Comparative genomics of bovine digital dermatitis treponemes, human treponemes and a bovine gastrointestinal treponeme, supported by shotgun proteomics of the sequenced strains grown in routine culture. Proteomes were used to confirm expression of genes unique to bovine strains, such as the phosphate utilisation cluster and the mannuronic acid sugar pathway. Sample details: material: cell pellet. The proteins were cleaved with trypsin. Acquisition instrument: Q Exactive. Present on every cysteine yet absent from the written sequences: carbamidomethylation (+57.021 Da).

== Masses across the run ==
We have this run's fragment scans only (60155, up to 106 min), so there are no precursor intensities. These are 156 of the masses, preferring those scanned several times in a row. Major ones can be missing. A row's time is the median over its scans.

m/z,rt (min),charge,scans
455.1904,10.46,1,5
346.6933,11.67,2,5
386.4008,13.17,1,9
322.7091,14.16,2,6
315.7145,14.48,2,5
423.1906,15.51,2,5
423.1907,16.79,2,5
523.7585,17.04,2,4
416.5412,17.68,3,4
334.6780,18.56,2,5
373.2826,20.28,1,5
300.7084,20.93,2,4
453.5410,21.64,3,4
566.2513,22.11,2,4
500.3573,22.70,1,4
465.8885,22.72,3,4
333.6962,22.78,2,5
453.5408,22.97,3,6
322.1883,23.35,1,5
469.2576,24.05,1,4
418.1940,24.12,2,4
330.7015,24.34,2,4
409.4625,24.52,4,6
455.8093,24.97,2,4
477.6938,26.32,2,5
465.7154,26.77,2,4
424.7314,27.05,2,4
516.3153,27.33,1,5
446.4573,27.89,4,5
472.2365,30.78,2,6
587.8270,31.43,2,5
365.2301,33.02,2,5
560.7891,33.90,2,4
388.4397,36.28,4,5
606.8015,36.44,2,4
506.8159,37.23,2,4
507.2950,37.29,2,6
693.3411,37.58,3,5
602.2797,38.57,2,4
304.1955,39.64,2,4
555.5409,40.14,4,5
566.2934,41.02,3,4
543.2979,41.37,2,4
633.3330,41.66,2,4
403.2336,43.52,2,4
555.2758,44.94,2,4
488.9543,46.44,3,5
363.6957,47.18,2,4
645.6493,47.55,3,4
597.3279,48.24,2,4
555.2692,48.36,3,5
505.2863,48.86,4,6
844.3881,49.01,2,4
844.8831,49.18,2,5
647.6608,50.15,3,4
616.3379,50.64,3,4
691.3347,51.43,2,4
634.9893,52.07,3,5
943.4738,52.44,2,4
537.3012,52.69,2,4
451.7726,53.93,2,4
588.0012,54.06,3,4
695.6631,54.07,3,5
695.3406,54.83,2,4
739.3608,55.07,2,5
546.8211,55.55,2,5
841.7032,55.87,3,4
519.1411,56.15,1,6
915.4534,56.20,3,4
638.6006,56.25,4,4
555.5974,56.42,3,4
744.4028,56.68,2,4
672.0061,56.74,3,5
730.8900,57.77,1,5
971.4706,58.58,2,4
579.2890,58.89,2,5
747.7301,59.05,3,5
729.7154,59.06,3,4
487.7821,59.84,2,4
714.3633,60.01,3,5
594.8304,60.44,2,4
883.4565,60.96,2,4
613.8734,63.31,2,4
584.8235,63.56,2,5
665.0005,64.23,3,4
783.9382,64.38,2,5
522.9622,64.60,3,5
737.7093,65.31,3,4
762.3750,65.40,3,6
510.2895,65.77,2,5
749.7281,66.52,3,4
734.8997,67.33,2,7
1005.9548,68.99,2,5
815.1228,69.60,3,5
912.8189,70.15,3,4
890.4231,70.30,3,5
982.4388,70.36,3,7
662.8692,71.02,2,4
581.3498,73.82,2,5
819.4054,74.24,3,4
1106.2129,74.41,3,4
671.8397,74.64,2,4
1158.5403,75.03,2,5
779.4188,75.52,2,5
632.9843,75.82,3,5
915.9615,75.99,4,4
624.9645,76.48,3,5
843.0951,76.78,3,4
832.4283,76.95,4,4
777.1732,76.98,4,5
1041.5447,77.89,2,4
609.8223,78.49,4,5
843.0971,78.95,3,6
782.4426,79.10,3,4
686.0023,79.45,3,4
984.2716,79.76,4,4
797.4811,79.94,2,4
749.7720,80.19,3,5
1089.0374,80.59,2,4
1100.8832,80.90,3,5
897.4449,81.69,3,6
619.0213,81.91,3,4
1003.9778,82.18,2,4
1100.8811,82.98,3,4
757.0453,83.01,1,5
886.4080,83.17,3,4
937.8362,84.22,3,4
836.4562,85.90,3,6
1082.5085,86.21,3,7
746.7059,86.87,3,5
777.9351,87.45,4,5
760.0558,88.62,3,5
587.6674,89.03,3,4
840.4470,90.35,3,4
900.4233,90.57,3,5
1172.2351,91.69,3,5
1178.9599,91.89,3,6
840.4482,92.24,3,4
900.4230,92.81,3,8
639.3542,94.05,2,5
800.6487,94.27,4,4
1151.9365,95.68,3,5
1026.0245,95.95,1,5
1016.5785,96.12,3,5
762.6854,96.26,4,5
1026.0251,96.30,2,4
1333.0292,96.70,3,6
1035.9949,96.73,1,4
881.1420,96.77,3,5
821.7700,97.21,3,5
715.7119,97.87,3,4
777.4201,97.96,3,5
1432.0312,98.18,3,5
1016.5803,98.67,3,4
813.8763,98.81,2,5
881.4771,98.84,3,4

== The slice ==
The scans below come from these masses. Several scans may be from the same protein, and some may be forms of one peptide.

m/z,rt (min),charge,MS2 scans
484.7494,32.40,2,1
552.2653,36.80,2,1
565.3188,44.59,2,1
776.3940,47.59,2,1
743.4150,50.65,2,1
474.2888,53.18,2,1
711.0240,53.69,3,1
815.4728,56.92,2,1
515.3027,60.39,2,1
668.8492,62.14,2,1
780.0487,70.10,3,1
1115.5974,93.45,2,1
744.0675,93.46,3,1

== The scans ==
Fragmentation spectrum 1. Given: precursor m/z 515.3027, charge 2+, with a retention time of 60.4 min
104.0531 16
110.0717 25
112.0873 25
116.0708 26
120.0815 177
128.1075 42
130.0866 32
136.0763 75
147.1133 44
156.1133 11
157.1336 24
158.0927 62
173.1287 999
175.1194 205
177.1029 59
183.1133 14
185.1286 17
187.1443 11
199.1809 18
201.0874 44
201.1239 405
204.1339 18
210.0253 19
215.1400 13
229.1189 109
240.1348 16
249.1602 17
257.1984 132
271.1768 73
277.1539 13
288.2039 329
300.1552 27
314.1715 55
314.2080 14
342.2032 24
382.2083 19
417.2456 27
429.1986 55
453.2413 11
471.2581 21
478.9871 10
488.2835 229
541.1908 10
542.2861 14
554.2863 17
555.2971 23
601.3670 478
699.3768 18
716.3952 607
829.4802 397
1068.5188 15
Fragment annotation: imm. R-NH3 112.0873 | int IA-CO 157.1336 | y1-NH3 158.0927 | a2 173.1287 | y1 175.1194 | b2-H2O 183.1133 | int IA 185.1286 | int AE 201.0874 | b2 201.1239 | int ID 229.1189 | y2-NH3 271.1768 | y2 288.2039 | int DIA 300.1552 | int IAE 314.1715 | b3 314.2080 | int LID 342.2032 | y3 417.2456 | int DIAE 429.1986 | y4-NH3 471.2581 | y4 488.2835 | y5 601.3670 | y6 716.3952 | y7 829.4802
Suggested sequence: SLIDIAELR [99%]

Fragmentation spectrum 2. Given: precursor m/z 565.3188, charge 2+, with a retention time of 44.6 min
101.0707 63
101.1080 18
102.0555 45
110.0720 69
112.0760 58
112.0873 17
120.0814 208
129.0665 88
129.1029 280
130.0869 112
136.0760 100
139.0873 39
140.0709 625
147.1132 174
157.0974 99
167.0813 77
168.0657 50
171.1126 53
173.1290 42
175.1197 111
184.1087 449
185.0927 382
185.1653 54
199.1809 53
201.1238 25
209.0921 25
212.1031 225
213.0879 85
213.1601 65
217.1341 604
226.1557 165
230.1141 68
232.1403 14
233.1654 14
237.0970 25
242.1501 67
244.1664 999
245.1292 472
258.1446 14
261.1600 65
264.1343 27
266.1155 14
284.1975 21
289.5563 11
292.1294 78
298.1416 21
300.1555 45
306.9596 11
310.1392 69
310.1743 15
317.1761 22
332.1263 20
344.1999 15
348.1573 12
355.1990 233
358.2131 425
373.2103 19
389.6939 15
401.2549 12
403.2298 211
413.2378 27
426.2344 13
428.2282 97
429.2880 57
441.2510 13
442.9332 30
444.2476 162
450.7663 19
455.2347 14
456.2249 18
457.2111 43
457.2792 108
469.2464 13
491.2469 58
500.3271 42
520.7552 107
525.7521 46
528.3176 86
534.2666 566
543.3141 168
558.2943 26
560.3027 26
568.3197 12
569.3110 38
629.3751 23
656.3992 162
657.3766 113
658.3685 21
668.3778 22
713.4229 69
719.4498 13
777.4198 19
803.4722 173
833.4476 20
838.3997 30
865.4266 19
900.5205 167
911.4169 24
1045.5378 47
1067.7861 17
Fragment annotation: a1 101.0707 | imm. K 101.1080 | imm. E 102.0555 | imm. F 120.0814 | y1-H2O 129.1029 | y1-NH3 130.0869 | y1 147.1132 | b2-H2O 212.1031 | b2-NH3 213.0879 | y2-H2O 226.1557 | b2 230.1141 | y2 244.1664 | int LVA 284.1975 | int AEP 298.1416 | int VAE 300.1555 | b3-NH3 310.1392 | y3-H2O 355.1990 | int PFL 358.2131 | y3 373.2103 | int LVAE 413.2378 | y4-H2O 426.2344 | y4 444.2476 | y8++ 450.7663 | b4-H2O 456.2249 | b4-NH3 457.2111 | int PFLV 457.2792 | int PFLVA 528.3176 | y5 543.3141 | b5-H2O 569.3110 | y6 656.3992 | b6-H2O 668.3778 | y7 803.4722 | y8 900.5205
Suggested sequence: QTPFLVAEPK [99%]

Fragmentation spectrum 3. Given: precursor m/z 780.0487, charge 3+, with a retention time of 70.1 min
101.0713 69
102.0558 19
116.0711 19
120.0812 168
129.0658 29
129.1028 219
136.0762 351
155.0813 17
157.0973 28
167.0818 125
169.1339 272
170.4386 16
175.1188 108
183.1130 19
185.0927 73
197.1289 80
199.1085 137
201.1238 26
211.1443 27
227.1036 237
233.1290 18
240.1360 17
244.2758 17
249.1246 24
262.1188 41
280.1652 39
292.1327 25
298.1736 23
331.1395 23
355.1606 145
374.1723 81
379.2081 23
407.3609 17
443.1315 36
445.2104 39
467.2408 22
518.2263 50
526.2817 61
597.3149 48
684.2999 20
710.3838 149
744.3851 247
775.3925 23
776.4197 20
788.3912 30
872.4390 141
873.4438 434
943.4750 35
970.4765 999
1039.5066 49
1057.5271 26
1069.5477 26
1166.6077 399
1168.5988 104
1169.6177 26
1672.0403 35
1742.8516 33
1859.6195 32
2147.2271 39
Fragment annotation: imm. Q 101.0713 | imm. E 102.0558 | imm. F 120.0812 | imm. Y 136.0762 | y1 175.1188 | b2 262.1188 | int PSI-H2O 280.1652 | int PSI 298.1736 | b3-H2O 331.1395 | y7 775.3925 | y8 872.4390 | y9 943.4750 | y11-H2O 1166.6077
Suggested sequence: NFSYIDLEGDLQAPSIEEAAR [90%]
Likely interfering peptide: GAVKPEQYPSLPVPEFAFFGR (3+, m/z 779.41): b2 129.0658 | y3 379.2081 | y5 597.3149 | b7 710.3838 | y6 744.3851 | b8 873.4438 | y8 970.4765 | b10 1057.5271 | y9 1069.5477

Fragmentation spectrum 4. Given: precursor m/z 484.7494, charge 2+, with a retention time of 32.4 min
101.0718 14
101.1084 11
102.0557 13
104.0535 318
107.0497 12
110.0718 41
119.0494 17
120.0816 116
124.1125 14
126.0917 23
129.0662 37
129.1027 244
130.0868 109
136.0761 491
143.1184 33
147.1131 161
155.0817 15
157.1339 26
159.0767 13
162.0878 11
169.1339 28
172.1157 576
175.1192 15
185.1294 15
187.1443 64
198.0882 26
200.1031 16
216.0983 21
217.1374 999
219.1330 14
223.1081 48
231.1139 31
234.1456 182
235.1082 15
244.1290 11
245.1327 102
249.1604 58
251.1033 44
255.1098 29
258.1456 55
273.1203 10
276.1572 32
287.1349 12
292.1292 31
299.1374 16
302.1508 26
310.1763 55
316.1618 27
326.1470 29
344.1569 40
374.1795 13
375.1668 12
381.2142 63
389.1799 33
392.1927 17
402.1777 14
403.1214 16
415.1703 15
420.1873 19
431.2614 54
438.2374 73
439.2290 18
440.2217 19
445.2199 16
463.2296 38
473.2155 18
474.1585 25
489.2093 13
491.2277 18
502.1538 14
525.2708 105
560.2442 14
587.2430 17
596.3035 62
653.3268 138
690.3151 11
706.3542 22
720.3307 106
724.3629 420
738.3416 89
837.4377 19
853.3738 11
Fragment annotation: int AG-CO 101.0718 | imm. K 101.1084 | imm. M 104.0535 | imm. F 120.0816 | int AG 129.0662 | y1-H2O 129.1027 | y1-NH3 130.0868 | y1 147.1131 | int IA-CO 157.1339 | int AS 159.0767 | int IA 185.1294 | int GAS-H2O 198.0882 | int AGA 200.1031 | int GAS 216.0983 | a2 217.1374 | y2 234.1456 | int FS 235.1082 | b2 245.1327 | int GASG 273.1203 | int AGAS 287.1349 | int SGF 292.1292 | y3 381.2142 | y4 438.2374 | y5 525.2708 | y6 596.3035 | y7 653.3268 | y8-H2O 706.3542 | y8 724.3629
Suggested sequence: MIAGASGFSK [99%]

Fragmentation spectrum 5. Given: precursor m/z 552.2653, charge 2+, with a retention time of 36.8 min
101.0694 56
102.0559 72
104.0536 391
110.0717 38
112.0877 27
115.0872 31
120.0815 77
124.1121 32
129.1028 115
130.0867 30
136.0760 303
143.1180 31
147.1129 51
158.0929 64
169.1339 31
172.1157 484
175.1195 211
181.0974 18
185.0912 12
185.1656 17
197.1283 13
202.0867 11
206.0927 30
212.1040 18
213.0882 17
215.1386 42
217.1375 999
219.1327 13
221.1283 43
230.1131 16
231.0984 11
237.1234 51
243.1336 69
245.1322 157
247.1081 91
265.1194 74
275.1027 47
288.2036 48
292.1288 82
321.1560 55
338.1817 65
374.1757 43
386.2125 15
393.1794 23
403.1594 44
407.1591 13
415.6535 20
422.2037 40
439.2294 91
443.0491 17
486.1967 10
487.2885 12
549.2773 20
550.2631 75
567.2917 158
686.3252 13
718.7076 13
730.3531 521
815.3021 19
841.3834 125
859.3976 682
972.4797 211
Fragment annotation: imm. E 102.0559 | imm. M 104.0536 | imm. R-NH3 112.0877 | imm. Y 136.0760 | y1-NH3 158.0929 | y1 175.1195 | int QT-H2O 212.1040 | int LE-CO 215.1386 | a2 217.1375 | int QT 230.1131 | int TY-CO 237.1234 | int LE 243.1336 | b2 245.1322 | int TY-H2O 247.1081 | int TY 265.1194 | int YQ 292.1288 | y2-NH3 321.1560 | y2 338.1817 | b3 374.1757 | int YQT 393.1794 | y3-NH3 422.2037 | y3 439.2294 | y4-H2O 549.2773 | y4-NH3 550.2631 | y4 567.2917 | y5 730.3531 | y6-H2O 841.3834 | y6 859.3976 | y7 972.4797
Suggested sequence: MLEYQTYR [99%]

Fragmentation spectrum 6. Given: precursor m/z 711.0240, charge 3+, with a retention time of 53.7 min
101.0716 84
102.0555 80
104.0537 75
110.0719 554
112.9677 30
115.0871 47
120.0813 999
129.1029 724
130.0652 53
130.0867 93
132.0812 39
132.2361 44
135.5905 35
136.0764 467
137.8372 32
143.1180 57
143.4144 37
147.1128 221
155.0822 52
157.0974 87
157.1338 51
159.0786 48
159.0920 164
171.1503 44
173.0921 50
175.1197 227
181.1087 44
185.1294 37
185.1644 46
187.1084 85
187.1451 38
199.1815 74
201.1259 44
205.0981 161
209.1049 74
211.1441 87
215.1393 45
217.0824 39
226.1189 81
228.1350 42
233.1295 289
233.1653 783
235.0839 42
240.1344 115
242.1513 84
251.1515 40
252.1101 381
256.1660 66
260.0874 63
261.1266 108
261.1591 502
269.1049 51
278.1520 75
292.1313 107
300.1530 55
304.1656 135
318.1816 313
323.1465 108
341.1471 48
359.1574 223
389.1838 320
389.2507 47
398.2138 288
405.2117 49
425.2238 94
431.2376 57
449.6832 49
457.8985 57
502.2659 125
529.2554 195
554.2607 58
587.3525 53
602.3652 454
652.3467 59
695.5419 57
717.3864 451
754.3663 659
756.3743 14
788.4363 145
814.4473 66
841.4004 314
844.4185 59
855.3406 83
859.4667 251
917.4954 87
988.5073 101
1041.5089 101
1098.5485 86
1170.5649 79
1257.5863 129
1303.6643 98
Fragment annotation: imm. Q 101.0716 | imm. E 102.0555 | imm. M 104.0537 | imm. H 110.0719 | imm. F 120.0813 | y1-H2O 129.1029 | y1-NH3 130.0867 | y1 147.1128 | a2 233.1653 | int GVV 256.1660 | int GSD 260.0874 | b2 261.1591 | int FGV 304.1656 | b3 318.1816 | int VGSD 359.1574 | y3 398.2138 | y4 529.2554 | y6 754.3663 | y7 841.4004 | y9 1041.5089 | y10 1170.5649 | y11 1257.5863
Suggested sequence: IFGVVGSDVSESLSPQMHNK [99%]

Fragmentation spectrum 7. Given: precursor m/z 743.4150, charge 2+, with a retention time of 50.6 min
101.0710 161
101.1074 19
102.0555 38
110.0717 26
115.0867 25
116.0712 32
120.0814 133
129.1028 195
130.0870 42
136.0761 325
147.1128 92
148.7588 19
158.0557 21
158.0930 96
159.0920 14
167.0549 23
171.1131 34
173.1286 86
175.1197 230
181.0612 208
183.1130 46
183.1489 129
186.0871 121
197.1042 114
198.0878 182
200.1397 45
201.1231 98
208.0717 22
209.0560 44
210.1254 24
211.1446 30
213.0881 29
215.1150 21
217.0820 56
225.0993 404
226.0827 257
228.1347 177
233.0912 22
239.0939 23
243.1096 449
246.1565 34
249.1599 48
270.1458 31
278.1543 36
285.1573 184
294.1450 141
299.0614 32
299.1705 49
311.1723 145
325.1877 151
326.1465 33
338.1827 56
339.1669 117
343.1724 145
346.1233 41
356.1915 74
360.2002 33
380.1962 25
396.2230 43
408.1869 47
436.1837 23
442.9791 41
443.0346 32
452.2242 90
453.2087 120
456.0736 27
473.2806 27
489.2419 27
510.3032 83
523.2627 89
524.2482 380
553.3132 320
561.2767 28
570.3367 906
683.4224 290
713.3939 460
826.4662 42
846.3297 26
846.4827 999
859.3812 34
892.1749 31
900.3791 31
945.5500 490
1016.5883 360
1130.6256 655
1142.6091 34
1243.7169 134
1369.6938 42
Fragment annotation: a1 101.0710 | imm. Y 136.0761 | y1-NH3 158.0930 | int AV 171.1131 | y1 175.1197 | int IP-CO 183.1489 | int NA 186.0871 | int NI-CO 200.1397 | int IP 211.1446 | a2 215.1150 | b2-H2O 225.0993 | b2-NH3 226.0827 | int NI 228.1347 | b2 243.1096 | y2 246.1565 | int NAV 285.1573 | int INA 299.1705 | int PIN 325.1877 | b3-H2O 338.1827 | b3-NH3 339.1669 | y3-NH3 343.1724 | b3 356.1915 | y3 360.2002 | int PINA 396.2230 | b4-H2O 452.2242 | b4-NH3 453.2087 | y4 473.2806 | b5-H2O 523.2627 | b5-NH3 524.2482 | y5-NH3 553.3132 | y5 570.3367 | y6 683.4224 | y7 846.4827 | y8 945.5500 | y9 1016.5883 | y10 1130.6256 | y11 1243.7169
Suggested sequence: QNINAVYIPINAR [99%]

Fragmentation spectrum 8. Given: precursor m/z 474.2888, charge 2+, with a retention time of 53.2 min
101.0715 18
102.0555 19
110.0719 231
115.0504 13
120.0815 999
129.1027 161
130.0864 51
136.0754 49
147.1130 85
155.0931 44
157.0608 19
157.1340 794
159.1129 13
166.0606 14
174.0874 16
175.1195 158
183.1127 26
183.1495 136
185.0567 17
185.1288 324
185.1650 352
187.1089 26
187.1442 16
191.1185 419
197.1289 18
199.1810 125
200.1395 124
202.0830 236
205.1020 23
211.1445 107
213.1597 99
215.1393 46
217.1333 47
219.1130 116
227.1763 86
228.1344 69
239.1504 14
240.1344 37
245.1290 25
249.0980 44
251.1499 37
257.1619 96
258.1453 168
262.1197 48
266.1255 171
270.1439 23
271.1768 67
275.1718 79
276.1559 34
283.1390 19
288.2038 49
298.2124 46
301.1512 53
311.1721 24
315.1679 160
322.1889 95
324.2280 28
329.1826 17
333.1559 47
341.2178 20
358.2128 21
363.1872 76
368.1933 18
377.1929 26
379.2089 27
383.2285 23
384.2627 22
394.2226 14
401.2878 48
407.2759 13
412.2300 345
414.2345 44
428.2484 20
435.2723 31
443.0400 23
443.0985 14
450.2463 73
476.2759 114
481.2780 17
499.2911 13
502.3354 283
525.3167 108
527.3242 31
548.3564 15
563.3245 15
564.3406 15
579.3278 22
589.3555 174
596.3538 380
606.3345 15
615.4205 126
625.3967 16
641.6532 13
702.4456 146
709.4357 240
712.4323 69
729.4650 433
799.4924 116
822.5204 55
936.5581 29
Fragment annotation: imm. F 120.0815 | y1 175.1195 | a2 191.1185 | b2 219.1130 | y2-NH3 271.1768 | y2 288.2038 | int NIT-H2O 311.1721 | int NIT 329.1826 | b3 333.1559 | y3-NH3 384.2627 | y3 401.2878 | y4 502.3354 | y5 615.4205 | y6-NH3 712.4323 | y6 729.4650
Suggested sequence: AFNITIIR [99%]
Likely interfering peptide: ALLVSNLIAIHQK (3+, m/z 473.96): y1 147.1130 | b2 185.1288 | y2 275.1718 | b3 298.2124 | y3 412.2300 | y4 525.3167 | y5 596.3538 | y6 709.4357 | y7 822.5204 | y8 936.5581

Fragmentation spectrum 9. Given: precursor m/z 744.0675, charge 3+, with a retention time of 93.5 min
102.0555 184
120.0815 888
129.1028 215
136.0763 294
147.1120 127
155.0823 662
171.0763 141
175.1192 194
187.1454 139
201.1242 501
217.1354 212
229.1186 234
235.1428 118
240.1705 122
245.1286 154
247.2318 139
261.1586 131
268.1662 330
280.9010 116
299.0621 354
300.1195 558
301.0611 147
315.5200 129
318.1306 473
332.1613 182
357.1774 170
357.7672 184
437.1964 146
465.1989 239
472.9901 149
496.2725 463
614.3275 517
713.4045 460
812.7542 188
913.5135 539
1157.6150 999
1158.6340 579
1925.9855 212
Fragment annotation: imm. E 102.0555 | imm. F 120.0815 | imm. Y 136.0763 | int PG 155.0823 | b2-H2O 171.0763 | y1 175.1192 | int SL 201.1242 | int PF-CO 217.1354 | int ID 229.1186 | int PF 245.1286 | int FI 261.1586 | int IPG 268.1662 | b3-H2O 300.1195 | b3 318.1306 | int PFS 332.1613 | b4 465.1989 | y4 614.3275 | y5 713.4045 | y7 913.5135
Suggested sequence: TSEFIPGLIDPFSLVYLYR [90%]

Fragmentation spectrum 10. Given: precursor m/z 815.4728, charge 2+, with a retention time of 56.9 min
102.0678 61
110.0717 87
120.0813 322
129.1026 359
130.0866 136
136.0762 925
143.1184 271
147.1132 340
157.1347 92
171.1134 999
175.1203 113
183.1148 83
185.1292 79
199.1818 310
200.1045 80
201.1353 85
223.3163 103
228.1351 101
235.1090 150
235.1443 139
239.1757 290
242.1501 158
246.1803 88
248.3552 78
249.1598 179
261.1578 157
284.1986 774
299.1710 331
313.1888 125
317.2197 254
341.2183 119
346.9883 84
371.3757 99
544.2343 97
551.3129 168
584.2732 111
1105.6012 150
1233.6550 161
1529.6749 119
Fragment annotation: y1-H2O 129.1026 | y1-NH3 130.0866 | imm. Y 136.0762 | a2 143.1184 | y1 147.1132 | int AI-CO 157.1347 | b2 171.1134 | int AI 185.1292 | int AQ 200.1045 | int AY 235.1090 | int IGA 242.1501 | y2 246.1803 | b3 284.1986 | int QAV 299.1710 | y3 317.2197 | y5 551.3129 | y12 1105.6012 | y14 1233.6550
Suggested sequence: VAIIGAGGAAQAVAYAVK [90%]

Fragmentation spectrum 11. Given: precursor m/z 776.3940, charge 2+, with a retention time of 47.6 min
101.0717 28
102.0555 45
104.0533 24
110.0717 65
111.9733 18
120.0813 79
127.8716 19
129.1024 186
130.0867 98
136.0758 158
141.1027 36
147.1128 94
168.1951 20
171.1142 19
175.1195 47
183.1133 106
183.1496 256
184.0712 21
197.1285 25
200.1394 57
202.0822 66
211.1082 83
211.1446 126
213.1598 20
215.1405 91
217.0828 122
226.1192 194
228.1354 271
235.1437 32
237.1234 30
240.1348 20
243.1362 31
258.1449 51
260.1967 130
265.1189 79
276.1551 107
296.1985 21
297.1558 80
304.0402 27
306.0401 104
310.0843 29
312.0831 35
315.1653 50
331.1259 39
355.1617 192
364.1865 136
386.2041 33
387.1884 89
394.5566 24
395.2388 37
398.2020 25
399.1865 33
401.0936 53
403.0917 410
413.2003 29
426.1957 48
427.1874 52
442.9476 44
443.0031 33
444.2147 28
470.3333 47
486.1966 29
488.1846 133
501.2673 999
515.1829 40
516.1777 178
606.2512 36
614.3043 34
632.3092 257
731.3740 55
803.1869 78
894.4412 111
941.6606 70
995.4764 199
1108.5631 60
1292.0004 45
Fragment annotation: imm. Q 101.0717 | imm. E 102.0555 | imm. M 104.0533 | y1-H2O 129.1024 | y1-NH3 130.0867 | imm. Y 136.0758 | y1 147.1128 | int NS-H2O 184.0712 | int IT-H2O 197.1285 | a2 200.1394 | int NS 202.0822 | b2-NH3 211.1082 | int IT 215.1405 | int SE 217.0828 | int PQ 226.1192 | b2 228.1354 | int TY-CO 237.1234 | int EI 243.1362 | y2-H2O 258.1449 | int TY 265.1189 | y2 276.1551 | b3-H2O 297.1558 | b3 315.1653 | int NSE 331.1259 | int PQE 355.1617 | int TYV 364.1865 | y3-H2O 386.2041 | y3-NH3 387.1884 | b4-H2O 426.1957 | b4-NH3 427.1874 | b4 444.2147 | y4 501.2673 | y5-H2O 614.3043 | y5 632.3092 | y6 731.3740 | y7 894.4412 | y8 995.4764 | y9 1108.5631
Suggested sequence: LNSEITYVMPQEK [99%]

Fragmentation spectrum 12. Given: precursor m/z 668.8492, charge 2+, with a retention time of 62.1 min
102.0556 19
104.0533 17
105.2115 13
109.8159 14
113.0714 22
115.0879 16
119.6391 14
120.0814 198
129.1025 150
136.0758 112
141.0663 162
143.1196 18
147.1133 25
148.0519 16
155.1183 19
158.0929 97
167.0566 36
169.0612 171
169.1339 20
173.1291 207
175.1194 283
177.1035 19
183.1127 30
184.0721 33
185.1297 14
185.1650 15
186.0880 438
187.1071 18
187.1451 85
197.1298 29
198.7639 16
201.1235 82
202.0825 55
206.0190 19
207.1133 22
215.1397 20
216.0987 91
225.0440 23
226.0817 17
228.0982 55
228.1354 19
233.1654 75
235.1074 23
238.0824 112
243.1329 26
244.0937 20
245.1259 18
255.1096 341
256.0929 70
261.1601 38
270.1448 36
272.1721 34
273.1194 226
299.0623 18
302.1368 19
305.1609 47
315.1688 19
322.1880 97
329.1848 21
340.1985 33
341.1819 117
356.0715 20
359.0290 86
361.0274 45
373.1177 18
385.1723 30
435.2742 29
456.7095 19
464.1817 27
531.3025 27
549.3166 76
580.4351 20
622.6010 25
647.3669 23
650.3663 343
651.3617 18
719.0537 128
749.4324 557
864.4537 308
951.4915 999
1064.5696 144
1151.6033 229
Fragment annotation: imm. F 120.0814 | a2 158.0929 | b2-NH3 169.0612 | int SL-CO 173.1291 | y1 175.1194 | int SL-H2O 183.1127 | int NS-H2O 184.0721 | b2 186.0880 | int SL 201.1235 | int NS 202.0825 | int TN 216.0987 | int NL 228.1354 | int LF-CO 233.1654 | a3 245.1259 | b3-H2O 255.1096 | b3-NH3 256.0929 | int LF 261.1601 | b3 273.1194 | int SDV 302.1368 | y2-NH3 305.1609 | int NSL 315.1688 | y2 322.1880 | int TNL 329.1848 | y3 435.2742 | y4-H2O 531.3025 | y4 549.3166 | y5 650.3663 | y6 749.4324 | y7 864.4537 | y8 951.4915 | y9 1064.5696 | y10 1151.6033
Suggested sequence: ANSLSDVTNLFR [99%]

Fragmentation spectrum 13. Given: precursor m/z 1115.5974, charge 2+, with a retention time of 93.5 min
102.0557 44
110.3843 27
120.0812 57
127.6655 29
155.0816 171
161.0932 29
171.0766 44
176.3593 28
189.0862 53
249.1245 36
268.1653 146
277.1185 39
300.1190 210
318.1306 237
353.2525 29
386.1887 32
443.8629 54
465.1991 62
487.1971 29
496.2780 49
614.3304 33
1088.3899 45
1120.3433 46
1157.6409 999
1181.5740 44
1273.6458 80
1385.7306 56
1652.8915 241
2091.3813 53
The same neutral mass as scan 9, at another charge and at about the same time. The peaks in common include that scan's b3, b4 and y4.
Fragment annotation: imm. E 102.0557 | imm. F 120.0812 | int PG 155.0816 | a2 161.0932 | b2-H2O 171.0766 | b2 189.0862 | int EF-CO 249.1245 | int IPG 268.1653 | int EF 277.1185 | b3-H2O 300.1190 | b3 318.1306 | b4 465.1991 | int PGLID 496.2780 | y4 614.3304 | y9 1157.6409 | y11 1385.7306 | y14 1652.8915
Suggested sequence: TSEFIPGLIDPFSLVYLYR [90%]

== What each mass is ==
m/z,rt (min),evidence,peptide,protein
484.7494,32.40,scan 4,MIAGASGFSK,MinD/ParA family protein (A0A0B7GXB9)
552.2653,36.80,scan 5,MLEYQTYR,shikimate dehydrogenase (NADP(+)) (A0A0B7H2V4)
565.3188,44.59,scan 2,QTPFLVAEPK,MinD/ParA family protein (A0A0B7GXB9)
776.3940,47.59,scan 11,LNSEITYVMPQEK,shikimate dehydrogenase (NADP(+)) (A0A0B7H2V4)
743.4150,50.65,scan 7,QNINAVYIPINAR,shikimate dehydrogenase (NADP(+)) (A0A0B7H2V4)
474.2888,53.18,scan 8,AFNITIIR,shikimate dehydrogenase (NADP(+)) (A0A0B7H2V4)
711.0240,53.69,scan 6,IFGVVGSDVSESLSPQMHNK,shikimate dehydrogenase (NADP(+)) (A0A0B7H2V4)
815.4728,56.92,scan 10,VAIIGAGGAAQAVAYAVK,shikimate dehydrogenase (NADP(+)) (A0A0B7H2V4)
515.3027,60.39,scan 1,SLIDIAELR,shikimate dehydrogenase (NADP(+)) (A0A0B7H2V4)
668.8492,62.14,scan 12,ANSLSDVTNLFR,shikimate dehydrogenase (NADP(+)) (A0A0B7H2V4)
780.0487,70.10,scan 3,NFSYIDLEGDLQAPSIEEAAR,shikimate dehydrogenase (NADP(+)) (A0A0B7H2V4)
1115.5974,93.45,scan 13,TSEFIPGLIDPFSLVYLYR,shikimate dehydrogenase (NADP(+)) (A0A0B7H2V4)
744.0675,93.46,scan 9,TSEFIPGLIDPFSLVYLYR,shikimate dehydrogenase (NADP(+)) (A0A0B7H2V4)

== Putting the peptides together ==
- Scans 1, 3, 5, 6, 7, 8, 9, 10, 11, 12 and 13: 10 peptides of shikimate dehydrogenase (NADP(+)) (FUT82_02890, A0A0B7H2V4, Treponema phagedenis). These scans cover residues 26-34, 95-123, 156-167, 195-226, 236-255, 260-272, 354-371 and 473-480 of its 496 residues.
- Scans 2 and 4: 2 peptides of MinD/ParA family protein (FUT82_15805, A0A0B7GXB9, Treponema phagedenis). These scans cover residues 107-116 and 246-255 of its 293 residues.